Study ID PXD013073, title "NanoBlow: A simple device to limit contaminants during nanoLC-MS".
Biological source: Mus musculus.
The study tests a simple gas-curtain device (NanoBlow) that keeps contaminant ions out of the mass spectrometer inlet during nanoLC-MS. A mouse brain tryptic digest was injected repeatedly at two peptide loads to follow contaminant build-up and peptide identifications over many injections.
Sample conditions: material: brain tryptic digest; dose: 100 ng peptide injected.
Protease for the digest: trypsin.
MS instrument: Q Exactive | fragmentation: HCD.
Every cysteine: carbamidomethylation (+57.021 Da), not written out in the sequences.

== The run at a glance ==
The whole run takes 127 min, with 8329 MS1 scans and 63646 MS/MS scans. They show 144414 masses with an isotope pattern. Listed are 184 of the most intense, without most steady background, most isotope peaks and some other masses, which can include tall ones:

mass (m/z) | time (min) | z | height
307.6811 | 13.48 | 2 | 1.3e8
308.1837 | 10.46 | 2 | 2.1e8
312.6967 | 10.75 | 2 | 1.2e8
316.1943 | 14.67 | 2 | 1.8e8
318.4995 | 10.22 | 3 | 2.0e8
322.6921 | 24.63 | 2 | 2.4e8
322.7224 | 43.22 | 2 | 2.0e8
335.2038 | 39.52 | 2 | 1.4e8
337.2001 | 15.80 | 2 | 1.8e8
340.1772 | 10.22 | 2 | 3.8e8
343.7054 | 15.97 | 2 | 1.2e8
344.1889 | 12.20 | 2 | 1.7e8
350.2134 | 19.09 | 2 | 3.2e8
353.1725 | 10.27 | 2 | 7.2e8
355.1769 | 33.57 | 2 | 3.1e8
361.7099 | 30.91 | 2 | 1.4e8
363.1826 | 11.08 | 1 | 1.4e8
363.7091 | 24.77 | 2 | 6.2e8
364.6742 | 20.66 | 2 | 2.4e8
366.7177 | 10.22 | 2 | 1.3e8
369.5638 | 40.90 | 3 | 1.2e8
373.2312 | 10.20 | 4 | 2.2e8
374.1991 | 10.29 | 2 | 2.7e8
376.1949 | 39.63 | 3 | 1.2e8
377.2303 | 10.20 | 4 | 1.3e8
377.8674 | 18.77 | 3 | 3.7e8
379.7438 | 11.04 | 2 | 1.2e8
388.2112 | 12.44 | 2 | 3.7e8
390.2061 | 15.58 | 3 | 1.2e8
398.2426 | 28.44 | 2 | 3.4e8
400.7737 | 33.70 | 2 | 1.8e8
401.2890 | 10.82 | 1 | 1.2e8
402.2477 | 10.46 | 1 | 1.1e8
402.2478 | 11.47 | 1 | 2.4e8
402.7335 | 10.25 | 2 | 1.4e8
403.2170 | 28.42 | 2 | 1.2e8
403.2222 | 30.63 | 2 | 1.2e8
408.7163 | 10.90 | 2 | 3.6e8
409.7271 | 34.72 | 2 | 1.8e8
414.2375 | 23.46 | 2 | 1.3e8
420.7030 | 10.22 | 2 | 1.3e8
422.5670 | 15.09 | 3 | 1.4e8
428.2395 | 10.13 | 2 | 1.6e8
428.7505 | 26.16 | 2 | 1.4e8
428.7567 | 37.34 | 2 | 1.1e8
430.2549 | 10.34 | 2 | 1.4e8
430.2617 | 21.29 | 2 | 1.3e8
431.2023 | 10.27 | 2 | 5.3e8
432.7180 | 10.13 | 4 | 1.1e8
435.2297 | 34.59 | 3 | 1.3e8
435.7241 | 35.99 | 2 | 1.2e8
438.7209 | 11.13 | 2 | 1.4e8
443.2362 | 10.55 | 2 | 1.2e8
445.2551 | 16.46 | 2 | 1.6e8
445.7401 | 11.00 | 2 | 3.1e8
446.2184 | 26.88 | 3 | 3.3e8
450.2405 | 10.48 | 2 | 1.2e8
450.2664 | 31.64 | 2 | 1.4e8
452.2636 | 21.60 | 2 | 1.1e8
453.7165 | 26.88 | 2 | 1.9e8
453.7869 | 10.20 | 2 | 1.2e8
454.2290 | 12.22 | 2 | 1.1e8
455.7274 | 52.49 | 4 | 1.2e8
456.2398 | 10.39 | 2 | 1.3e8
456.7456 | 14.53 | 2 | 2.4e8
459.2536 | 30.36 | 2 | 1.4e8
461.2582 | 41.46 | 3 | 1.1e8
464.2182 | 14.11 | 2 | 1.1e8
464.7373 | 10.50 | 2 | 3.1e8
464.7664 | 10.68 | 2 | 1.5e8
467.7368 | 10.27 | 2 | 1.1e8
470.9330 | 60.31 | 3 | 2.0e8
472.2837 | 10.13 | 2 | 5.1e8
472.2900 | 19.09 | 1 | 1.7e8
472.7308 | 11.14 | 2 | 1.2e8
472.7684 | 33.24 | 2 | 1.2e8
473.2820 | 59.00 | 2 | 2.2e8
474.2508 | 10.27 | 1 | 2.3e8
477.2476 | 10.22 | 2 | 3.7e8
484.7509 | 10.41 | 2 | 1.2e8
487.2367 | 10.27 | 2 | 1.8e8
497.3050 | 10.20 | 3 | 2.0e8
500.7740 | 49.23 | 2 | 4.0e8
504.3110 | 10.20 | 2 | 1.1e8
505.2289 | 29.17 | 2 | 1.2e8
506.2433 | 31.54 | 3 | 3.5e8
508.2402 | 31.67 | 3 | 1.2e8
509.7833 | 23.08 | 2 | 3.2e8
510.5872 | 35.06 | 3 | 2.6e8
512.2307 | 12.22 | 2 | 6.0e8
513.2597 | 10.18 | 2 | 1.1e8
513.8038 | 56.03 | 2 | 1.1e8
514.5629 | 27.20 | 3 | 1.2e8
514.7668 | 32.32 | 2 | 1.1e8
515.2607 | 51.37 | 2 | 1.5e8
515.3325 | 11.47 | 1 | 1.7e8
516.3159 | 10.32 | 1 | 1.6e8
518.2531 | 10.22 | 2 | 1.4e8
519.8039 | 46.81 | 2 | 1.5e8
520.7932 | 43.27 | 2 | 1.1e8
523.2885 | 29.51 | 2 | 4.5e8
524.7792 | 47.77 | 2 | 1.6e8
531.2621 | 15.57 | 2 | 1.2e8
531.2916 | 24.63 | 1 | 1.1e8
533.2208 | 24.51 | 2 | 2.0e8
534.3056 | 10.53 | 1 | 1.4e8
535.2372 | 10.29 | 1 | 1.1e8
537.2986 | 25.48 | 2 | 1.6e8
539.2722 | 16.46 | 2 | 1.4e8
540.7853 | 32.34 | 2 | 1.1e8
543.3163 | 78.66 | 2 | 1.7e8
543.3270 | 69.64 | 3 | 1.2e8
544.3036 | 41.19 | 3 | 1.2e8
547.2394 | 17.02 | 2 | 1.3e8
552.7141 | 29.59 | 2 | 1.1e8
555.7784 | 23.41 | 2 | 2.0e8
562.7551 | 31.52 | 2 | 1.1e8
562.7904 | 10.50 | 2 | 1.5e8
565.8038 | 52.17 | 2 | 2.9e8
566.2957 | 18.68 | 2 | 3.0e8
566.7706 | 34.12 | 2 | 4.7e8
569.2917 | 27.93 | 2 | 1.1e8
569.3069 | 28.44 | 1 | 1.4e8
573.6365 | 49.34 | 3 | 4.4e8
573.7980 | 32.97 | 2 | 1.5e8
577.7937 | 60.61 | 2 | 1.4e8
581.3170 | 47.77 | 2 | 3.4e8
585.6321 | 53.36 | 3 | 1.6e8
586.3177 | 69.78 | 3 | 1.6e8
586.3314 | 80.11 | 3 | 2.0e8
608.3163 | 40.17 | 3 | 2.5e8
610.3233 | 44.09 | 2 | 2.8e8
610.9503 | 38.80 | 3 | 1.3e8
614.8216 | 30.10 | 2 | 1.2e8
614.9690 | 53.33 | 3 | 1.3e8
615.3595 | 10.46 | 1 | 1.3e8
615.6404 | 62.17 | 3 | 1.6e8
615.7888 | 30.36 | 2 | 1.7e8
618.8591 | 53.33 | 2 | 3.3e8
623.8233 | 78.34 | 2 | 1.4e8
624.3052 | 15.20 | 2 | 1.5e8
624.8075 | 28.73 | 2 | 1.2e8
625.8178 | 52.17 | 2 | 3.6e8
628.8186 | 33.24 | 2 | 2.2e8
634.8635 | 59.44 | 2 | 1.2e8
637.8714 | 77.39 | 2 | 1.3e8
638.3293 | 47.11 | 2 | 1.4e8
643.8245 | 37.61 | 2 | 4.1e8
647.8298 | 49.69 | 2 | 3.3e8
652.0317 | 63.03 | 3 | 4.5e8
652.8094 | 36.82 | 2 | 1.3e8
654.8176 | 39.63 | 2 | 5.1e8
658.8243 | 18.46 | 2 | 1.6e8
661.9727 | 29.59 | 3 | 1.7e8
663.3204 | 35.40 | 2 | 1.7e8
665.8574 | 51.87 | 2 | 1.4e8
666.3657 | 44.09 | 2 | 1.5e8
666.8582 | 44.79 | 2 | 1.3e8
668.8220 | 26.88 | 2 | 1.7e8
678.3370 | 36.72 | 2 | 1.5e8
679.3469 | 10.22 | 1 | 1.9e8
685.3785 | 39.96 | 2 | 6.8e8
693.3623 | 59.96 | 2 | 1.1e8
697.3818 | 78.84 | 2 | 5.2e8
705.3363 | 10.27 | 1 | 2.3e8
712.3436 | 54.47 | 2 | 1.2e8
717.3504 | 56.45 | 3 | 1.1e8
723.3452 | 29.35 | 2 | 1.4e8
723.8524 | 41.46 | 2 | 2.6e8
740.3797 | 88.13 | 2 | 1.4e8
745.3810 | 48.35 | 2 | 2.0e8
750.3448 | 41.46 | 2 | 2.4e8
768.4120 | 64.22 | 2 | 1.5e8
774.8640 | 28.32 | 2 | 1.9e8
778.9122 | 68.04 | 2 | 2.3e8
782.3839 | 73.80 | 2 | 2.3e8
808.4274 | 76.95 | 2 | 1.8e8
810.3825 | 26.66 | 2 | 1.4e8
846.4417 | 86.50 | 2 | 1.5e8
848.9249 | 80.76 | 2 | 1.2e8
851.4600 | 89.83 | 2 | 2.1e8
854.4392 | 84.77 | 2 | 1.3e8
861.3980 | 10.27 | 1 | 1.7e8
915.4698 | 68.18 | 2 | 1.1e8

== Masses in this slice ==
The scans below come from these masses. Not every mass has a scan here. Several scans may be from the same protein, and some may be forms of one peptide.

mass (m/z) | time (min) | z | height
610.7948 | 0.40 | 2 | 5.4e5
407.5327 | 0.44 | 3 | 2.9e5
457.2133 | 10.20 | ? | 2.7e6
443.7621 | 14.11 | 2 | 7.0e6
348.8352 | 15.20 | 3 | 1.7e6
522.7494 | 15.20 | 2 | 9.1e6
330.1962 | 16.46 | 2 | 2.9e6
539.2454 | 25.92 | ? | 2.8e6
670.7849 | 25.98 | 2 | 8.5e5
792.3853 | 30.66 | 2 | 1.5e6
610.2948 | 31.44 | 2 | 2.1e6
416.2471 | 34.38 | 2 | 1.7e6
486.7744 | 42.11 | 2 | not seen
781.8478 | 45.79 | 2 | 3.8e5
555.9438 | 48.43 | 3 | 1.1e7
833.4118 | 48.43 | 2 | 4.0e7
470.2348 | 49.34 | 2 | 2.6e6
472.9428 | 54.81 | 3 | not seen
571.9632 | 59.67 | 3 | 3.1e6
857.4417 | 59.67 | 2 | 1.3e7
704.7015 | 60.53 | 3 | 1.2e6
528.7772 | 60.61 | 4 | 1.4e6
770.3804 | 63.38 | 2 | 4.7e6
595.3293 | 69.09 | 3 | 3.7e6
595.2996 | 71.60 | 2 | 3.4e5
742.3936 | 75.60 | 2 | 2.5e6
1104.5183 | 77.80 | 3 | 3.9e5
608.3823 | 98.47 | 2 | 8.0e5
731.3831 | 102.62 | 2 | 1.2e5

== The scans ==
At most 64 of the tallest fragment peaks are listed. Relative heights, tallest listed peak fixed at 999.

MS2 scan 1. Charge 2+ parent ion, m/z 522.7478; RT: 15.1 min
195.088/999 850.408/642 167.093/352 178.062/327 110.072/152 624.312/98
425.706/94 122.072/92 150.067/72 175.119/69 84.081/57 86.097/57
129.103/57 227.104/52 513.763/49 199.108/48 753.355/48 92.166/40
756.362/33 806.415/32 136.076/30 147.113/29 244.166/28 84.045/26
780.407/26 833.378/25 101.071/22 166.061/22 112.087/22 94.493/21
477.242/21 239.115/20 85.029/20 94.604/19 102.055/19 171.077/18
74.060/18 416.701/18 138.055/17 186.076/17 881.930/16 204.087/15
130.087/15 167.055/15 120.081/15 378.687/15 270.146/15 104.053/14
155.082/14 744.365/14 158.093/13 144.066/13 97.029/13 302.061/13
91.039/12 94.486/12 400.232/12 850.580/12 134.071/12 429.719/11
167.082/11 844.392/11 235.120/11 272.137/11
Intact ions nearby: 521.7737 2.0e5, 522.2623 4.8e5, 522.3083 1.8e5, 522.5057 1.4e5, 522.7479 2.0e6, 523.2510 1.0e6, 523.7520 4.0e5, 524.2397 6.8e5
Marked peaks: [(175.119, "y1 +R"), (477.242, "y4 +STN"), (624.312, "y5 +F"), (753.355, "y6 +E"), (850.408, "y7 +P"), (425.706, "y7++"), (195.088, "b2 +GH"), (158.093, "y1-NH3"), (272.137, "y2-NH3"), (833.378, "y7-NH3"), (416.701, "y7-H2O++"), (167.093, "a2"), (199.108, "internal PE-CO"), (227.104, "internal PE"), (235.120, "internal HP"), (74.060, "imm T"), (84.045, "imm E-H2O"), (102.055, "imm E"), (110.072, "imm H"), (112.087, "imm R-NH3"), (120.081, "imm F")]
Likeliest peptide: GHPEFSTNR
Assignment confidence: very strong, 99%

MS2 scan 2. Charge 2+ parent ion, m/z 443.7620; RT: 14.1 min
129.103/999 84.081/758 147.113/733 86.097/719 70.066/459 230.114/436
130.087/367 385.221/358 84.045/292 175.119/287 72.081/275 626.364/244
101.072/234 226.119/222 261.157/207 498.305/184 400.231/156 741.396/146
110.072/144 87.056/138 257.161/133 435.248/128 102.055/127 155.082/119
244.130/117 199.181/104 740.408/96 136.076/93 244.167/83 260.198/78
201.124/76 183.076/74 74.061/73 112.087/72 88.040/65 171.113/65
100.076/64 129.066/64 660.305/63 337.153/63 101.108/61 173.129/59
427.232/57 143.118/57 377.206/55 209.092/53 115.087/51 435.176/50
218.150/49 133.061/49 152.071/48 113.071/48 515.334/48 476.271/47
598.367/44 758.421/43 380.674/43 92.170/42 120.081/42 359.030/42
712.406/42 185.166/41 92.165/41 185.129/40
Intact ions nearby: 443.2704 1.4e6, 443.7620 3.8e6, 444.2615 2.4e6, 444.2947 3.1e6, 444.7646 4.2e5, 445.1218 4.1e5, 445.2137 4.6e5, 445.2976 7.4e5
Marked peaks: [(147.113, "y1 +K"), (261.157, "y2 +N"), (385.221, "b3 +RLD"), (498.305, "b4 +I"), (626.364, "b5 +Q"), (740.408, "b6 +N"), (129.103, "y1-H2O"), (130.087, "y1-NH3"), (244.130, "y2-NH3"), (712.406, "y6-H2O"), (598.367, "a5"), (435.248, "parent-NH3++"), (84.045, "imm Q-NH3"), (84.081, "imm K-NH3"), (86.097, "imm L/I"), (87.056, "imm N"), (88.040, "imm D"), (101.072, "imm Q"), (101.108, "imm K"), (112.087, "imm R-NH3")]
Likeliest peptide: RLDIQNK
Assignment confidence: weak, 60%

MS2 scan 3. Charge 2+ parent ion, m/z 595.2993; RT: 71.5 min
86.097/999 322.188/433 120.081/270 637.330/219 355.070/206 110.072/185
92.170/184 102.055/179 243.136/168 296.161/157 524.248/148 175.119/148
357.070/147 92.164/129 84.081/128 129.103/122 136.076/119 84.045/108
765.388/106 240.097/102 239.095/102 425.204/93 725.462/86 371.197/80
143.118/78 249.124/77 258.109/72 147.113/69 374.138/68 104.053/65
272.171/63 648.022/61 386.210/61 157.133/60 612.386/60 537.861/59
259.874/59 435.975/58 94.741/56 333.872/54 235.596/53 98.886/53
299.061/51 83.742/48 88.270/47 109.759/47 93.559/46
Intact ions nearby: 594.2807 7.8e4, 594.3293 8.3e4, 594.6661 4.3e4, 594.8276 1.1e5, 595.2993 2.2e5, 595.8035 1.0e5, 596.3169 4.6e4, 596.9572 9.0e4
Marked peaks: [(175.119, "y1 +R"), (322.188, "y2 +F"), (524.248, "y4 +SD"), (637.330, "y5 +I"), (765.388, "y6 +Q"), (296.161, "b3 +(pyro)-QAL"), (425.204, "b4 +E"), (84.045, "a1"), (240.097, "internal EQ-H2O"), (243.136, "internal LE"), (258.109, "internal EQ"), (86.097, "imm L/I"), (102.055, "imm E"), (120.081, "imm F")]
Likeliest peptide: (pyro)-QALEQISDFR
Assignment confidence: very strong, 99%

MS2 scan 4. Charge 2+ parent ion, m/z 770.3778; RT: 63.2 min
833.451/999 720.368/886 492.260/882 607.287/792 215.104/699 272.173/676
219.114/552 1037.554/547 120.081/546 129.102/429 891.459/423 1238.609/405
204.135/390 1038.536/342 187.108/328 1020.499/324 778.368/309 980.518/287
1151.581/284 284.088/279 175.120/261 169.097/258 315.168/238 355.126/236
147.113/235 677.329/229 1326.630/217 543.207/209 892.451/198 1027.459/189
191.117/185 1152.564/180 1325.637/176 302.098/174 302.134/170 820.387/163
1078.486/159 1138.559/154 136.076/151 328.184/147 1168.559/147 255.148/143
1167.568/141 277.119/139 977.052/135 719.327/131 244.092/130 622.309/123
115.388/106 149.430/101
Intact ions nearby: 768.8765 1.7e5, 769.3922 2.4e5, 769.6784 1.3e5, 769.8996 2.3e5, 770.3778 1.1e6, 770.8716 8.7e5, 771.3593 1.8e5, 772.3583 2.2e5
Marked peaks: [(175.120, "y1 +R"), (272.173, "y2 +P"), (492.260, "y4 +GY"), (607.287, "y5 +D"), (720.368, "y6 +I"), (833.451, "y7 +L"), (980.518, "y8 +F"), (1037.554, "y9 +G"), (1151.581, "y10 +N"), (1238.609, "y11 +S"), (1325.637, "y12 +S"), (215.104, "b2 +VD"), (302.134, "b3 +S"), (820.387, "b8"), (255.148, "y2-NH3"), (1020.499, "y9-NH3"), (543.207, "b6-NH3"), (187.108, "a2"), (120.081, "imm F"), (136.076, "imm Y"), (1326.630, "y12 M+1")]
Likeliest peptide: VDSSNGFLIDGYPR
Assignment confidence: very strong, 99%

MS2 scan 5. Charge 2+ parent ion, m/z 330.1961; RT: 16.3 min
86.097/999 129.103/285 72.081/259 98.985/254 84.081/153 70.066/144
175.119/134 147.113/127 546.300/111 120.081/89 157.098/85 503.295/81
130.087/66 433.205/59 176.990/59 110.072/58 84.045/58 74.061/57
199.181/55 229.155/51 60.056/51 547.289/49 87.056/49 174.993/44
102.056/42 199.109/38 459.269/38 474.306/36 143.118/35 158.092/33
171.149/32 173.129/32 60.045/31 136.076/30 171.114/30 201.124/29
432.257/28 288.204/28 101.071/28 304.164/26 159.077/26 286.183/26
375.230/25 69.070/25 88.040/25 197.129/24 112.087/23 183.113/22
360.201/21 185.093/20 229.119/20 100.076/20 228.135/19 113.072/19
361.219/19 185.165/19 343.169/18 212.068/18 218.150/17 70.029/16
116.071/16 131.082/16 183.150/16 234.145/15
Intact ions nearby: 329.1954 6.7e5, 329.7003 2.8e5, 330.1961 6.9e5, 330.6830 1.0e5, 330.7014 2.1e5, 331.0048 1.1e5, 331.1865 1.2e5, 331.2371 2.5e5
Marked peaks: [(175.119, "y1 +R"), (288.204, "y2 +L"), (432.257, "y4 +SG"), (503.295, "y5 +A"), (157.098, "b2 +GV"), (228.135, "b3 +A"), (158.092, "y1-NH3"), (129.103, "a2"), (131.082, "internal AS-CO"), (143.118, "internal VA-CO"), (159.077, "internal AS"), (171.114, "internal VA"), (60.045, "imm S"), (72.081, "imm V"), (86.097, "imm L/I"), (112.087, "imm R-NH3")]
Likeliest peptide: GVASGLR
Assignment confidence: strong, 85%

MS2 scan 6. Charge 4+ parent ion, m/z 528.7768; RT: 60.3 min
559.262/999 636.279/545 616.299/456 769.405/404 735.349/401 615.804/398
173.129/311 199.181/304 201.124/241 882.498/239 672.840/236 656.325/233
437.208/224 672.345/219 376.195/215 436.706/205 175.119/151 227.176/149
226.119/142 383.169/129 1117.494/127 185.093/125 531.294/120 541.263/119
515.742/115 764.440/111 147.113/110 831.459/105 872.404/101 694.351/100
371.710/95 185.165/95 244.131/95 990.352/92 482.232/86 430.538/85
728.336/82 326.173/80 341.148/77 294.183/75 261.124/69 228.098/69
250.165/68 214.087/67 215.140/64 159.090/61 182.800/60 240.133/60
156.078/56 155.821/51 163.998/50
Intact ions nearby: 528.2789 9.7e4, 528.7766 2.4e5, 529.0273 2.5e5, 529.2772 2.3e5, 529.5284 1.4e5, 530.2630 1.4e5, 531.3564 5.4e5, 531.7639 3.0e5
Marked peaks: [(175.119, "y1 +R"), (376.195, "y4 +GSG"), (636.279, "y6 +ME"), (735.349, "y7 +V"), (872.404, "y8 +H"), (436.706, "y8++"), (515.742, "y10++ +GT"), (1117.494, "y11 +S"), (615.804, "y12++ +L"), (672.345, "y13++ +L"), (201.124, "b2 +SL"), (656.325, "b6"), (769.405, "b7 +L"), (882.498, "b8 +L"), (541.263, "b5-H2O"), (173.129, "a2"), (199.181, "internal LL-CO"), (227.176, "internal LL"), (244.131, "internal DK"), (326.173, "internal DPL"), (383.169, "internal SGTH"), (437.208, "y8++ M+1"), (672.840, "y13++ M+1")]
Likeliest peptide: SLDKDPLLLSGTHVMEGSGR
Assignment confidence: very strong, 99%

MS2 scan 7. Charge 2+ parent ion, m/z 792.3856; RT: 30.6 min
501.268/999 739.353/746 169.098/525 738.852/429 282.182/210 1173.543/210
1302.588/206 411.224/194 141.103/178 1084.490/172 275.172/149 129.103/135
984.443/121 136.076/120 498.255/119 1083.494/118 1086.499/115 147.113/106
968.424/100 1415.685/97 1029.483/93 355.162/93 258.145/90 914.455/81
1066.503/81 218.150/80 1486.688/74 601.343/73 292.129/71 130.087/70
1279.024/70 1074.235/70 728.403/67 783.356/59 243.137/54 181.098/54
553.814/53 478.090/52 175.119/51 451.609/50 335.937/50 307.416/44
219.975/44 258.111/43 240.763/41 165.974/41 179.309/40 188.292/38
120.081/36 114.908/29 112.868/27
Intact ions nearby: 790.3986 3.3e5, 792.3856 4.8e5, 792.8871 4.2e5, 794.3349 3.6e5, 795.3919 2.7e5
Marked peaks: [(147.113, "y1 +K"), (275.172, "y2 +Q"), (501.268, "y4 +PE"), (728.403, "y6 +QV"), (914.455, "y8 +GE"), (1029.483, "y9 +D"), (1086.499, "y10 +G"), (1173.543, "y11 +S"), (1302.588, "y12 +E"), (1415.685, "y13 +L"), (1486.688, "y14 +A"), (169.098, "b2 +PA"), (282.182, "b3 +L"), (411.224, "b4 +E"), (498.255, "b5 +S"), (984.443, "b10"), (1083.494, "b11 +V"), (129.103, "y1-H2O"), (130.087, "y1-NH3"), (258.145, "y2-NH3"), (141.103, "a2"), (243.137, "internal LE"), (258.111, "internal EQ"), (355.162, "internal PEQ")]
Likeliest peptide: PALESGDGEQVPEQK
Assignment confidence: very strong, 99%

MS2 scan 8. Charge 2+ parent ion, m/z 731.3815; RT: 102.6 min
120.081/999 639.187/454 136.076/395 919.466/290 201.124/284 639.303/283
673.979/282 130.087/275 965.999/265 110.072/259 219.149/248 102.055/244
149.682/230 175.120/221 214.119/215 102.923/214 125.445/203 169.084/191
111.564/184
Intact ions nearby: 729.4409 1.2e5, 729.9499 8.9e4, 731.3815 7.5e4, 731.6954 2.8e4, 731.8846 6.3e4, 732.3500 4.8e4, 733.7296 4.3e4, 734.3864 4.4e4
Marked peaks: -
Likeliest peptide: no peptide assigned

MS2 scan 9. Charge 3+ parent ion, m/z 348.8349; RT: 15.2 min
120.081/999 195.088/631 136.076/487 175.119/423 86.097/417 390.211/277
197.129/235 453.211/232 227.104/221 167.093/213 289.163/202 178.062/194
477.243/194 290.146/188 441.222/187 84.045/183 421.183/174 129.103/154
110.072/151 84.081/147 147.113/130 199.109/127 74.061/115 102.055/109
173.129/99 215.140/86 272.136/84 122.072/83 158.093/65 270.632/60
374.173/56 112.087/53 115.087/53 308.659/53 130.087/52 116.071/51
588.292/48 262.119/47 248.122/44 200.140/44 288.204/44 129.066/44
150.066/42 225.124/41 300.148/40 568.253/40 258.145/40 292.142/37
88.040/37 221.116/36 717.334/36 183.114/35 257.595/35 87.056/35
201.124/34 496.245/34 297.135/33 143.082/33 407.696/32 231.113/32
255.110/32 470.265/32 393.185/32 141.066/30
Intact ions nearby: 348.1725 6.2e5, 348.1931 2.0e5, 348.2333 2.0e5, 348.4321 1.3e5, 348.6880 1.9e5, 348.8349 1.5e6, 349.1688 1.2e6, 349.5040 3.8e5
Same neutral mass as scan 1, at another charge and at about the same time. Recurring here: that scan's b2, y1 and y4.
Marked peaks: [(175.119, "y1 +R"), (289.163, "y2 +N"), (390.211, "y3 +T"), (477.243, "y4 +S"), (195.088, "b2 +GH"), (292.142, "b3 +P"), (421.183, "b4 +E"), (568.253, "b5 +F"), (158.093, "y1-NH3"), (272.136, "y2-NH3"), (167.093, "a2"), (199.109, "internal PE-CO"), (227.104, "internal PE"), (374.173, "internal PEF"), (74.061, "imm T"), (84.045, "imm E-H2O"), (87.056, "imm N"), (102.055, "imm E"), (110.072, "imm H"), (112.087, "imm R-NH3"), (120.081, "imm F")]
Likeliest peptide: GHPEFSTNR
Assignment confidence: very strong, 99%

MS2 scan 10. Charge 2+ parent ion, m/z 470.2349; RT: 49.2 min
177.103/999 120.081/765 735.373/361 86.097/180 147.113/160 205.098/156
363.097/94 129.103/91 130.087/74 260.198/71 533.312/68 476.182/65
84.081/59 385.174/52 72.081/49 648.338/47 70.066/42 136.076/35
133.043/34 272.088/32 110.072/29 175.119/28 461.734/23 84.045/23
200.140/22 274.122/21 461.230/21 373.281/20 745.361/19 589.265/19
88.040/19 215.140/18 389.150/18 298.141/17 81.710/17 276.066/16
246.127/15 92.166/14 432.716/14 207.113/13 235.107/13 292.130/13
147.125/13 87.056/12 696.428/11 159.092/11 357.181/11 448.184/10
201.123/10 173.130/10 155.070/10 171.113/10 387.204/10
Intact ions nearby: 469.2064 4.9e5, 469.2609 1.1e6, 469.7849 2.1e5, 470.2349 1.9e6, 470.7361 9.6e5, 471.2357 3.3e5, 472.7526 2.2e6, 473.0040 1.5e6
Marked peaks: [(147.113, "y1 +K"), (260.198, "y2 +L"), (373.281, "y3 +L"), (533.312, "y4 +C"), (648.338, "y5 +D"), (735.373, "y6 +S"), (205.098, "b2 +GF"), (292.130, "b3 +S"), (129.103, "y1-H2O"), (130.087, "y1-NH3"), (432.716, "y7-H2O++"), (274.122, "b3-H2O"), (389.150, "b4-H2O"), (177.103, "a2"), (461.230, "parent-H2O++"), (207.113, "internal FS-CO"), (235.107, "internal FS"), (276.066, "internal DC"), (363.097, "internal SDC"), (387.204, "internal CLL"), (476.182, "internal SDCL"), (84.081, "imm K-NH3"), (86.097, "imm L/I"), (88.040, "imm D"), (120.081, "imm F"), (133.043, "imm C(cam)"), (461.734, "parent-H2O++ M+1")]
Likeliest peptide: GFSDCLLK
Assignment confidence: very strong, 99%

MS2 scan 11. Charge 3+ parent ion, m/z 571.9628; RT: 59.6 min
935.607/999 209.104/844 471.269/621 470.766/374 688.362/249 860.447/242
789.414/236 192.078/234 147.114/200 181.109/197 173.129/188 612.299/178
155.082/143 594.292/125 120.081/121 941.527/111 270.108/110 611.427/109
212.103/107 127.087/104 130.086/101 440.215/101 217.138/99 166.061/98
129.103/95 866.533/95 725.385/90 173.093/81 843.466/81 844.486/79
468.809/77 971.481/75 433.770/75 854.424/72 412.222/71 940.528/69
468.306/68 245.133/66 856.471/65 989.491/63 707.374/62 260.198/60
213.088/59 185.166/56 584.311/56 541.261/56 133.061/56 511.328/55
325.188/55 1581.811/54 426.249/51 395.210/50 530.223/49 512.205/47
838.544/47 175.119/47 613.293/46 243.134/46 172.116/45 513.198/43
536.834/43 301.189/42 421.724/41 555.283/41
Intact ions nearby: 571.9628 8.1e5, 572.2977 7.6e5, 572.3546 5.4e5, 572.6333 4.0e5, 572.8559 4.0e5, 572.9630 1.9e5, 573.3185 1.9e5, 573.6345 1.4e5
Marked peaks: [(147.114, "y1 +K"), (260.198, "y2 +I"), (688.362, "y6"), (789.414, "y7 +T"), (395.210, "y7++"), (860.447, "y8 +A"), (989.491, "y9 +E"), (155.082, "b2 +GP"), (270.108, "b3 +D"), (440.215, "b5 +GL"), (541.261, "b6 +T"), (612.299, "b7 +A"), (725.385, "b8 +L"), (854.424, "b9 +E"), (129.103, "y1-H2O"), (130.086, "y1-NH3"), (421.724, "y8-H2O++"), (971.481, "y9-H2O"), (594.292, "b7-H2O"), (707.374, "b8-H2O"), (127.087, "a2"), (412.222, "a5")]
Likeliest peptide: GPDGLTALEATDNQAIK
Assignment confidence: very strong, 99%

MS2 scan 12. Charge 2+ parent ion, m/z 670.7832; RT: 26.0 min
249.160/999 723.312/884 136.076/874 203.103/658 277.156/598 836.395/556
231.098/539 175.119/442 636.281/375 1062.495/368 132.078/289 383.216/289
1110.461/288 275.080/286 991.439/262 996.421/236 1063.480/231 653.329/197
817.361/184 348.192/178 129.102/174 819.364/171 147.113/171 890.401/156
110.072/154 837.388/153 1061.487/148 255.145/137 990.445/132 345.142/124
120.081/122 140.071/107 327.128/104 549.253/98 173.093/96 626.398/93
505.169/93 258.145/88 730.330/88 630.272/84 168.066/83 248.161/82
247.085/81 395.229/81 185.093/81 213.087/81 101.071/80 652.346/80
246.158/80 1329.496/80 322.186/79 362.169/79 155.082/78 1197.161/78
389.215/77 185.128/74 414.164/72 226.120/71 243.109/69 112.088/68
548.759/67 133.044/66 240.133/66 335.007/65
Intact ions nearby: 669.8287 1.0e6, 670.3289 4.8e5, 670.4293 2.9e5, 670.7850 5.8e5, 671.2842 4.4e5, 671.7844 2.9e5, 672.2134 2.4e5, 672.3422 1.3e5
Marked peaks: [(175.119, "y1 +R"), (389.215, "y3 +VD"), (549.253, "y4 +C"), (636.281, "y5 +S"), (723.312, "y6 +S"), (836.395, "y7 +L"), (996.421, "y8 +C"), (1110.461, "y9 +N"), (231.098, "b2 +TE"), (345.142, "b3 +N"), (505.169, "b4 +C"), (819.364, "y7-NH3"), (213.087, "b2-H2O"), (327.128, "b3-H2O"), (203.103, "a2"), (112.088, "imm R-NH3"), (133.044, "imm C(cam)")]
Likeliest peptide: TENCLSSCVDR
Assignment confidence: very strong, 99%

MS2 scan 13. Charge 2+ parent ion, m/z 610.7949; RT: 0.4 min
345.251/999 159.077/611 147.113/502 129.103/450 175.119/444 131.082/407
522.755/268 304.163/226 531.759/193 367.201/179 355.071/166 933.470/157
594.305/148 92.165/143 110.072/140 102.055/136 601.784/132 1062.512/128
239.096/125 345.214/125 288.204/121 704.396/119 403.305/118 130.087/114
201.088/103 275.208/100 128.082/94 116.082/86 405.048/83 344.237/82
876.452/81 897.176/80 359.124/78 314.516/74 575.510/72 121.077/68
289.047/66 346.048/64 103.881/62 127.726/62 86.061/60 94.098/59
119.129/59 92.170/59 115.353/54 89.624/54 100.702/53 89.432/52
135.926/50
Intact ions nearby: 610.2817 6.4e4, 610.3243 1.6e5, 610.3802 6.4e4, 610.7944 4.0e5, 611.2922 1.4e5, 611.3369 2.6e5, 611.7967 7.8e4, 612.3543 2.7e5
Marked peaks: [(147.113, "y1 +K"), (275.208, "y2 +K"), (403.305, "y3 +K"), (704.396, "y6 +ADD"), (876.452, "y8 +GD"), (933.470, "y9 +G"), (1062.512, "y10 +E"), (531.759, "y10++"), (159.077, "b2 +SA"), (129.103, "y1-H2O"), (130.087, "y1-NH3"), (522.755, "y10-H2O++"), (131.082, "a2"), (601.784, "parent-H2O++"), (102.055, "imm E")]
Likeliest peptide: SAEGGDADDKKK
Assignment confidence: very strong, 99%

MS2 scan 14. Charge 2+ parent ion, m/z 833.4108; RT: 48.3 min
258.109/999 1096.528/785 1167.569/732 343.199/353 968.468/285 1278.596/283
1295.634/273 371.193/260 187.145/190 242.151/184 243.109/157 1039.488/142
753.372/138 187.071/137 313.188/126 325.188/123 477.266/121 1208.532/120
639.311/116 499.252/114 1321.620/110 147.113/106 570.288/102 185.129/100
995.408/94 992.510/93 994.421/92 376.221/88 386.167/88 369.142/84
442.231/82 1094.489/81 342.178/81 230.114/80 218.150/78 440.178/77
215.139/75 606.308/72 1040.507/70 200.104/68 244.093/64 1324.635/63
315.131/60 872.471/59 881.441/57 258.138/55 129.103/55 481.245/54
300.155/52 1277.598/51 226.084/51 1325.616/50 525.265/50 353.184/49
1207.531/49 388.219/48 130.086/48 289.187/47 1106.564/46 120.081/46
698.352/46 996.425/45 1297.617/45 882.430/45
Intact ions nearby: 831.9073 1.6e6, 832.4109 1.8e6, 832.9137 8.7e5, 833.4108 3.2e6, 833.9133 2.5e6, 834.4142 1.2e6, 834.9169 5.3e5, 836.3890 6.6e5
Marked peaks: [(147.113, "y1 +K"), (218.150, "y2 +A"), (289.187, "y3 +A"), (376.221, "y4 +S"), (477.266, "y5 +T"), (606.308, "y6 +E"), (753.372, "y7 +F"), (881.441, "y8 +Q"), (968.468, "y9 +S"), (1096.528, "y11 +GA"), (1167.569, "y12 +A"), (1295.634, "y13 +Q"), (187.071, "b2 +AD"), (258.109, "b3 +A"), (371.193, "b4 +L"), (499.252, "b5 +Q"), (570.288, "b6 +A"), (698.352, "b8 +GA"), (129.103, "y1-H2O"), (130.086, "y1-NH3"), (1277.598, "y13-H2O"), (1278.596, "y13-NH3"), (639.311, "y13-H2O++"), (353.184, "b4-H2O"), (481.245, "b5-H2O"), (230.114, "a3"), (343.199, "a4"), (185.129, "internal AL"), (200.104, "internal QA"), (242.151, "internal LQ"), (300.155, "internal DAL"), (313.188, "internal ALQ"), (120.081, "imm F")]
Likeliest peptide: ADALQAGASQFETSAAK
Assignment confidence: very strong, 99%

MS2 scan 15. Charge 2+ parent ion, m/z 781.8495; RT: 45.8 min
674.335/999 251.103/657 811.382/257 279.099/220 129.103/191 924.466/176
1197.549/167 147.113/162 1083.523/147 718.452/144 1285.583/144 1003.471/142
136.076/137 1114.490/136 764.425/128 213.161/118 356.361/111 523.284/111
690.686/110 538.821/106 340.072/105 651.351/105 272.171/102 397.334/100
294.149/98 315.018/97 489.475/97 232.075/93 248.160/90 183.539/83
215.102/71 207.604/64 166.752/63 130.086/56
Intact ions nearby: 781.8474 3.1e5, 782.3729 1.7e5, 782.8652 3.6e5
Marked peaks: [(147.113, "y1 +K"), (248.160, "y2 +T"), (523.284, "y4 +FQ"), (651.351, "y5 +Q"), (811.382, "y6 +C"), (924.466, "y7 +I"), (1197.549, "y10 +DGT"), (279.099, "b2 +DY"), (129.103, "y1-H2O"), (130.086, "y1-NH3"), (251.103, "a2"), (136.076, "imm Y")]
Likeliest peptide: DYSDGTICQFQTK
Assignment confidence: very strong, 99%

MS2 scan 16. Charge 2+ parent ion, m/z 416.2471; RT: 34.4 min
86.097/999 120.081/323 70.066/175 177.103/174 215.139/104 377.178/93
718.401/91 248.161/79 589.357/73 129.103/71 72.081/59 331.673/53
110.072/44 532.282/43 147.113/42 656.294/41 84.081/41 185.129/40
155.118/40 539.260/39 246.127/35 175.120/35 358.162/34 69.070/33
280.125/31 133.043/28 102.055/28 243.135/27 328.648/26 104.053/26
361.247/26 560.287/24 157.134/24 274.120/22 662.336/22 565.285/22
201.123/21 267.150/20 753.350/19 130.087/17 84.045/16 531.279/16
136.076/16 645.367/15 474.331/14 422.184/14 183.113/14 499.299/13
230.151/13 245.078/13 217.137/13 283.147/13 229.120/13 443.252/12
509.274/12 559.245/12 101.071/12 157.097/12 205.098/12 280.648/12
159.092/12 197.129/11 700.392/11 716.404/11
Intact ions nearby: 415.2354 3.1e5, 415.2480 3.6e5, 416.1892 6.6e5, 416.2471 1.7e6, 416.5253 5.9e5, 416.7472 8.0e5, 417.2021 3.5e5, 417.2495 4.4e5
Marked peaks: [(147.113, "y1 +K"), (248.161, "y2 +T"), (361.247, "y3 +I"), (474.331, "y4 +I"), (589.357, "y5 +D"), (718.401, "y6 +E"), (243.135, "b2 +IE"), (358.162, "b3 +D"), (129.103, "y1-H2O"), (130.087, "y1-NH3"), (230.151, "y2-H2O"), (700.392, "y6-H2O"), (215.139, "a2"), (201.123, "internal DI-CO"), (229.120, "internal DI"), (245.078, "internal ED"), (443.252, "internal DIIT"), (84.045, "imm E-H2O"), (84.081, "imm K-NH3"), (86.097, "imm L/I"), (102.055, "imm E")]
Likeliest peptide: IEDIITK
Assignment confidence: strong, 95%
Other contenders: IEDLITK (very weak, 5%)

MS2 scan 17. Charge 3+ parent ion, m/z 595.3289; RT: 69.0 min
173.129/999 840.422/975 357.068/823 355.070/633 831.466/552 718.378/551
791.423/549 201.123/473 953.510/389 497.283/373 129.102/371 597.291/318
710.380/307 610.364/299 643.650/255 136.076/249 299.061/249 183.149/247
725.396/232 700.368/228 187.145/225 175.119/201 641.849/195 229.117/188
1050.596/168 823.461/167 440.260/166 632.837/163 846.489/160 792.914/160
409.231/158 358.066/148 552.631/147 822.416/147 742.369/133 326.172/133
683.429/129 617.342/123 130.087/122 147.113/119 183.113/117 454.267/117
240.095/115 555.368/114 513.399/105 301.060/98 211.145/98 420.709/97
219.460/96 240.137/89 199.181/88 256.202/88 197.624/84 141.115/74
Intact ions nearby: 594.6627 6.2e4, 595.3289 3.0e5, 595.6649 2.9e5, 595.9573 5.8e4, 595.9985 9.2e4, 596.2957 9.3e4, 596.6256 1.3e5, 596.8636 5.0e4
Marked peaks: [(147.113, "y1 +K"), (440.260, "y4 +HGV"), (497.283, "y5 +G"), (610.364, "y6 +I"), (725.396, "y7 +D"), (840.422, "y8 +D"), (420.709, "y8++"), (953.510, "y9 +L"), (454.267, "b4"), (718.378, "b6 +YT"), (831.466, "b7 +I"), (129.102, "y1-H2O"), (130.087, "y1-NH3"), (822.416, "y8-H2O"), (700.368, "b6-H2O"), (326.172, "internal PID"), (136.076, "imm Y")]
Likeliest peptide: KPIDYTILDDIGHGVK
Assignment confidence: very strong, 99%

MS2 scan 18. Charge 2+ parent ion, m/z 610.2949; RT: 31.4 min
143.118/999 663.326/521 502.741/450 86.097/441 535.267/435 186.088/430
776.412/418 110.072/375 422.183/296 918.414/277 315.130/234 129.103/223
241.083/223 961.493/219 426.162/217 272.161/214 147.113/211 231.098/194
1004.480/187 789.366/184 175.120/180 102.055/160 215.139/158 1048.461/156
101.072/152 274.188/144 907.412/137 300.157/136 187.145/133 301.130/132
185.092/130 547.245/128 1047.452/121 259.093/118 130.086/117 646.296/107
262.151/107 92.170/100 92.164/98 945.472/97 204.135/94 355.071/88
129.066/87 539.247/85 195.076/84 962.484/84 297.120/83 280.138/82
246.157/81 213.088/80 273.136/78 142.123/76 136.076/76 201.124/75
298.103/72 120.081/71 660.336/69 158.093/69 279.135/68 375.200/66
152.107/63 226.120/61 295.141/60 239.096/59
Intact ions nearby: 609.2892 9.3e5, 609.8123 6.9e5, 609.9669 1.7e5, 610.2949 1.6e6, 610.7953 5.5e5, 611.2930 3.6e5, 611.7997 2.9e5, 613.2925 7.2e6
Marked peaks: [(175.120, "y1 +R"), (262.151, "y2 +S"), (422.183, "y3 +C"), (535.267, "y4 +L"), (663.326, "y5 +Q"), (776.412, "y6 +L"), (961.493, "y8 +GQ"), (259.093, "b2 +EE"), (158.093, "y1-NH3"), (646.296, "y5-NH3"), (241.083, "b2-H2O"), (298.103, "b3-H2O"), (426.162, "b4-H2O"), (539.247, "b5-H2O"), (102.055, "a1"), (231.098, "a2"), (297.120, "internal EGQ-H2O"), (315.130, "internal EGQ"), (86.097, "imm L/I"), (101.072, "imm Q")]
Likeliest peptide: EEGQLQLCSR
Assignment confidence: very strong, 99%

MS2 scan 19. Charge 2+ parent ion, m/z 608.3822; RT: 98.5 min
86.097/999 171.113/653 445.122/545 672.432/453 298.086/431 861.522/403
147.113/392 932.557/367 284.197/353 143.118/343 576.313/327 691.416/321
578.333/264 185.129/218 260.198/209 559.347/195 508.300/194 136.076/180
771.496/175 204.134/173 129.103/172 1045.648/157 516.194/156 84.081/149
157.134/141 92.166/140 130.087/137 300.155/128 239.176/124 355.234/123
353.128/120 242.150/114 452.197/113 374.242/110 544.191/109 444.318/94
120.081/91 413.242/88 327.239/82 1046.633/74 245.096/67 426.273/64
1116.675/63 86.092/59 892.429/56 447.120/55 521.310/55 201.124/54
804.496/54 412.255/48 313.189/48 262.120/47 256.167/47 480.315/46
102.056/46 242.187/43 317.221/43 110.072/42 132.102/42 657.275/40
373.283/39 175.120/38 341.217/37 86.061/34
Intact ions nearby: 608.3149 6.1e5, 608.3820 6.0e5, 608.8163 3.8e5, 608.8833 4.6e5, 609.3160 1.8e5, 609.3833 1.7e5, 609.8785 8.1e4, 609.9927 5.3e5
Marked peaks: [(147.113, "y1 +K"), (204.134, "y2 +G"), (317.221, "y3 +L"), (374.242, "y4 +G"), (521.310, "y5 +F"), (578.333, "y6 +G"), (691.416, "y7 +L"), (804.496, "y8 +L"), (861.522, "y9 +G"), (932.557, "y10 +A"), (1045.648, "y11 +L"), (1116.675, "y12 +A"), (171.113, "b2 +VA"), (284.197, "b3 +L"), (355.234, "b4 +A"), (412.255, "b5 +G"), (129.103, "y1-H2O"), (130.087, "y1-NH3"), (143.118, "a2"), (327.239, "a4"), (157.134, "internal AL-CO"), (185.129, "internal AL"), (242.150, "internal LAG"), (256.167, "internal ALA"), (262.120, "internal GFG"), (313.189, "internal ALAG"), (341.217, "internal GLLG"), (84.081, "imm K-NH3"), (86.097, "imm L/I"), (120.081, "imm F")]
Likeliest peptide: VALAGLLGFGLGK
Assignment confidence: very strong, 99%

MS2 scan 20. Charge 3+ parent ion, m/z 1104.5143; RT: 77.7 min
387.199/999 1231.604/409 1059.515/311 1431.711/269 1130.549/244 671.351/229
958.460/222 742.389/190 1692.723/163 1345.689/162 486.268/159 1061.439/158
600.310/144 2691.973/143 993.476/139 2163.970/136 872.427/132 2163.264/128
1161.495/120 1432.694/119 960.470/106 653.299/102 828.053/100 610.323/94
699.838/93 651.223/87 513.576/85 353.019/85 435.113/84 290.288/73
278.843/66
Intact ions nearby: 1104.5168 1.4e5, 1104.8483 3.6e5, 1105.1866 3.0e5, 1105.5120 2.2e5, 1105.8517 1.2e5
Marked peaks: [(387.199, "y3 +PDR"), (486.268, "y4 +V"), (600.310, "y5 +N"), (671.351, "y6 +A"), (742.389, "y7 +A"), (958.460, "y9 +SE"), (1059.515, "y10 +T"), (1130.549, "y11 +A"), (1231.604, "y12 +T"), (1431.711, "y14 +SL"), (1432.694, "y27++"), (1061.439, "b11-H2O"), (1161.495, "b12-NH3"), (2163.970, "b21-H2O")]
Likeliest peptide: SSDASSESVQTVSQMEVQSLTATSEAANVPDR
Assignment confidence: strong, 90%

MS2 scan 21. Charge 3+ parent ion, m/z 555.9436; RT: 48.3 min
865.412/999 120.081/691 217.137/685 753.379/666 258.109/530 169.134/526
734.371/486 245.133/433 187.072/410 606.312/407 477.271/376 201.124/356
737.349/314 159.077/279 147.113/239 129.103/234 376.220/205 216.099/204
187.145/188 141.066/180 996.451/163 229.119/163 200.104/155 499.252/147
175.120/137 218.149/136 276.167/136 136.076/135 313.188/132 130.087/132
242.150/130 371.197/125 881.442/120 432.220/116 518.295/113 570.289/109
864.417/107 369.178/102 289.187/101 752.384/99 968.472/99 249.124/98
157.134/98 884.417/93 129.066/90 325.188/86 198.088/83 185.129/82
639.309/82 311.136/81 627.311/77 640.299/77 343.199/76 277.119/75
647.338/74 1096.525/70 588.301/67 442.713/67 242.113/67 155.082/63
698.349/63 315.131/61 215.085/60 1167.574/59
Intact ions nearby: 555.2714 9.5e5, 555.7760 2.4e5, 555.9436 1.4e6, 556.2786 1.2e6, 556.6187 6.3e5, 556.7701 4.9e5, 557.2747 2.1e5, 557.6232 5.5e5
The same neutral mass as scan 14, at another charge and at about the same time. Recurring here: scan 14's y4, y5, y6, y7, y8, y9, y11 and y12.
Marked peaks: [(147.113, "y1 +K"), (218.149, "y2 +A"), (289.187, "y3 +A"), (376.220, "y4 +S"), (477.271, "y5 +T"), (606.312, "y6 +E"), (753.379, "y7 +F"), (881.442, "y8 +Q"), (968.472, "y9 +S"), (1096.525, "y11 +GA"), (1167.574, "y12 +A"), (187.072, "b2 +AD"), (258.109, "b3 +A"), (371.197, "b4 +L"), (499.252, "b5 +Q"), (570.289, "b6 +A"), (627.311, "b7 +G"), (698.349, "b8 +A"), (129.103, "y1-H2O"), (130.087, "y1-NH3"), (201.124, "y2-NH3"), (588.301, "y6-H2O"), (864.417, "y8-NH3"), (432.220, "y8-H2O++"), (639.309, "y13-H2O++"), (159.077, "a2"), (343.199, "a4"), (129.066, "internal AG"), (157.134, "internal AL-CO"), (185.129, "internal AL"), (198.088, "internal SQ-H2O"), (200.104, "internal QA"), (216.099, "internal SQ"), (242.150, "internal LQ"), (249.124, "internal FE-CO"), (277.119, "internal FE"), (313.188, "internal ALQ"), (120.081, "imm F")]
Likeliest peptide: ADALQAGASQFETSAAK
Assignment confidence: very strong, 99%

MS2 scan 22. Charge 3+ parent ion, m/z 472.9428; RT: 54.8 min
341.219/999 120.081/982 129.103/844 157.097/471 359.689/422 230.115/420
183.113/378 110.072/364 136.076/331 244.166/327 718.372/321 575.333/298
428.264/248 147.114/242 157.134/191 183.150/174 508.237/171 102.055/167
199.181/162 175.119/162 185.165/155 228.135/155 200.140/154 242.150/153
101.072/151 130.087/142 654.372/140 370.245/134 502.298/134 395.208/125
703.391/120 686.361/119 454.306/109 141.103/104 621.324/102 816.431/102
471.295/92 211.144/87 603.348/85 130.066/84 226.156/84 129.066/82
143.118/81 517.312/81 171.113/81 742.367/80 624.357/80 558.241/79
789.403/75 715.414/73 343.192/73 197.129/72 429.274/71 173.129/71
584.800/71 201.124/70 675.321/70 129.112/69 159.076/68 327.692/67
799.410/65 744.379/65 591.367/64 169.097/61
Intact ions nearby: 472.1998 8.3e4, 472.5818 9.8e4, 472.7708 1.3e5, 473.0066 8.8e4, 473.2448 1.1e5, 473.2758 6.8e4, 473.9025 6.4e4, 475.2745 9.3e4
Marked peaks: [(147.114, "y1 +K"), (244.166, "y2 +P"), (341.219, "y3 +P"), (171.113, "y3++"), (454.306, "y4 +I"), (715.414, "y6 +NF"), (370.245, "b3 +KQI"), (517.312, "b4 +F"), (816.431, "b7 +GQN"), (129.103, "y1-H2O"), (130.087, "y1-NH3"), (226.156, "y2-H2O"), (799.410, "b7-NH3"), (101.072, "imm Q"), (120.081, "imm F")]
Likeliest peptide: KQIFGQNFIPPK
Assignment confidence: very strong, 99%

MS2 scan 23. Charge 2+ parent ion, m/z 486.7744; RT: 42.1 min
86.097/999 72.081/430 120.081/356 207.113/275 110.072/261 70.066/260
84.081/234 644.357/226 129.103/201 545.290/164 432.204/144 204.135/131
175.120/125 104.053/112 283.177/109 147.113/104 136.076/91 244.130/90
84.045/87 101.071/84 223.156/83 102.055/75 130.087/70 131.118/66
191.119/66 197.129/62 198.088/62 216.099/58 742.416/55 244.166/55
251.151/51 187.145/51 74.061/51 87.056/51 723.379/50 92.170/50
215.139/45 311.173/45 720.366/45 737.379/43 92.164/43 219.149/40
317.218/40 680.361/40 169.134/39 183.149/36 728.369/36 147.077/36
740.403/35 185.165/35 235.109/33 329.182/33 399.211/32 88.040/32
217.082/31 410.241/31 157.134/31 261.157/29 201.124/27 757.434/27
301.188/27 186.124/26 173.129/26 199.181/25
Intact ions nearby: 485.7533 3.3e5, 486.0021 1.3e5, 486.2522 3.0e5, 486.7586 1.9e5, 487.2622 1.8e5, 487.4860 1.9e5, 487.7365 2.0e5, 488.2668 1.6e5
Marked peaks: [(175.120, "y1 +R"), (432.204, "y3 +PC"), (545.290, "y4 +L"), (644.357, "y5 +V"), (757.434, "y6 +I"), (216.099, "b3 +GGT"), (329.182, "b4 +I"), (198.088, "b3-H2O"), (311.173, "b4-H2O"), (410.241, "b5-H2O"), (87.056, "a2"), (301.188, "a4"), (187.145, "internal TI-CO"), (197.129, "internal TI-H2O"), (215.139, "internal TI"), (70.066, "imm P"), (72.081, "imm V"), (74.061, "imm T"), (86.097, "imm L/I")]
Likeliest peptide: GGTIVLPCR
Assignment confidence: very strong, 99%

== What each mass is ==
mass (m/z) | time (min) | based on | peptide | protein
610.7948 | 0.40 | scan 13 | SAEGGDADDKKK | Atp2b2
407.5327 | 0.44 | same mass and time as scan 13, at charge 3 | SAEGGDADDKKK | Atp2b2
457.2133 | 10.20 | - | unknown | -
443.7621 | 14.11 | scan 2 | RLDIQNK (uncertain) | -
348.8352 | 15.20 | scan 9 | GHPEFSTNR | Usp5
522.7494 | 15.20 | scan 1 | GHPEFSTNR | Usp5
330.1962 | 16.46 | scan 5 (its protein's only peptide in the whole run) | GVASGLR | Plcxd3 (rests on one peptide)
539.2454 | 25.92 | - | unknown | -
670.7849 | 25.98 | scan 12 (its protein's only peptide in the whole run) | TENCLSSCVDR | Timm8b (rests on one peptide)
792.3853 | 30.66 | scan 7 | PALESGDGEQVPEQK | Usp5
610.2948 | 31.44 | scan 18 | EEGQLQLCSR | Grin1
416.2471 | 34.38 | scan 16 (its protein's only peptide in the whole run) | IEDIITK | Rgs6 (or a close relative) (rests on one peptide)
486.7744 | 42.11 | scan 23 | GGTIVLPCR | Hapln4
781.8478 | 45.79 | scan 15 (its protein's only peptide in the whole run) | DYSDGTICQFQTK | GOLGA7B (rests on one peptide)
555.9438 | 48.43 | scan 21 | ADALQAGASQFETSAAK | Vamp2 (or a close relative)
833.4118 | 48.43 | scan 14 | ADALQAGASQFETSAAK | Vamp2 (or a close relative)
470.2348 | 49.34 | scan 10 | GFSDCLLK | Nrn1
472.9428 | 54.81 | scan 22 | KQIFGQNFIPPK | Atp2b2
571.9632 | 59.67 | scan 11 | GPDGLTALEATDNQAIK | Mtpn
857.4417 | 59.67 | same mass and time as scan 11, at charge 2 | GPDGLTALEATDNQAIK | Mtpn
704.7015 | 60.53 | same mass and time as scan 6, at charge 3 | SLDKDPLLLSGTHVMEGSGR | Atp2b1
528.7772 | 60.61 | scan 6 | SLDKDPLLLSGTHVMEGSGR | Atp2b1
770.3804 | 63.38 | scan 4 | VDSSNGFLIDGYPR | Ak1
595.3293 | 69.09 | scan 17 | KPIDYTILDDIGHGVK | Abi2
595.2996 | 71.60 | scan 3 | (pyro)-QALEQISDFR | Grid2
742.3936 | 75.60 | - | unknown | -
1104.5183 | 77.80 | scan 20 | SSDASSESVQTVSQMEVQSLTATSEAANVPDR | Oxr1
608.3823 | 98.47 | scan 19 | VALAGLLGFGLGK | Ociad2
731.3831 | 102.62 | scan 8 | unknown | -

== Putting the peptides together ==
- Scans 1, 7 and 9: 2 peptides of Ubiquitin carboxyl-terminal hydrolase 5 (Usp5, P56399). These scans cover residues 392-406 and 424-432 of its 858 residues.
- Scans 13 and 22: 2 peptides of Plasma membrane calcium-transporting ATPase 2 (Atp2b2, Q9R0K7). These scans cover residues 79-90 and 319-330 of its 1198 residues.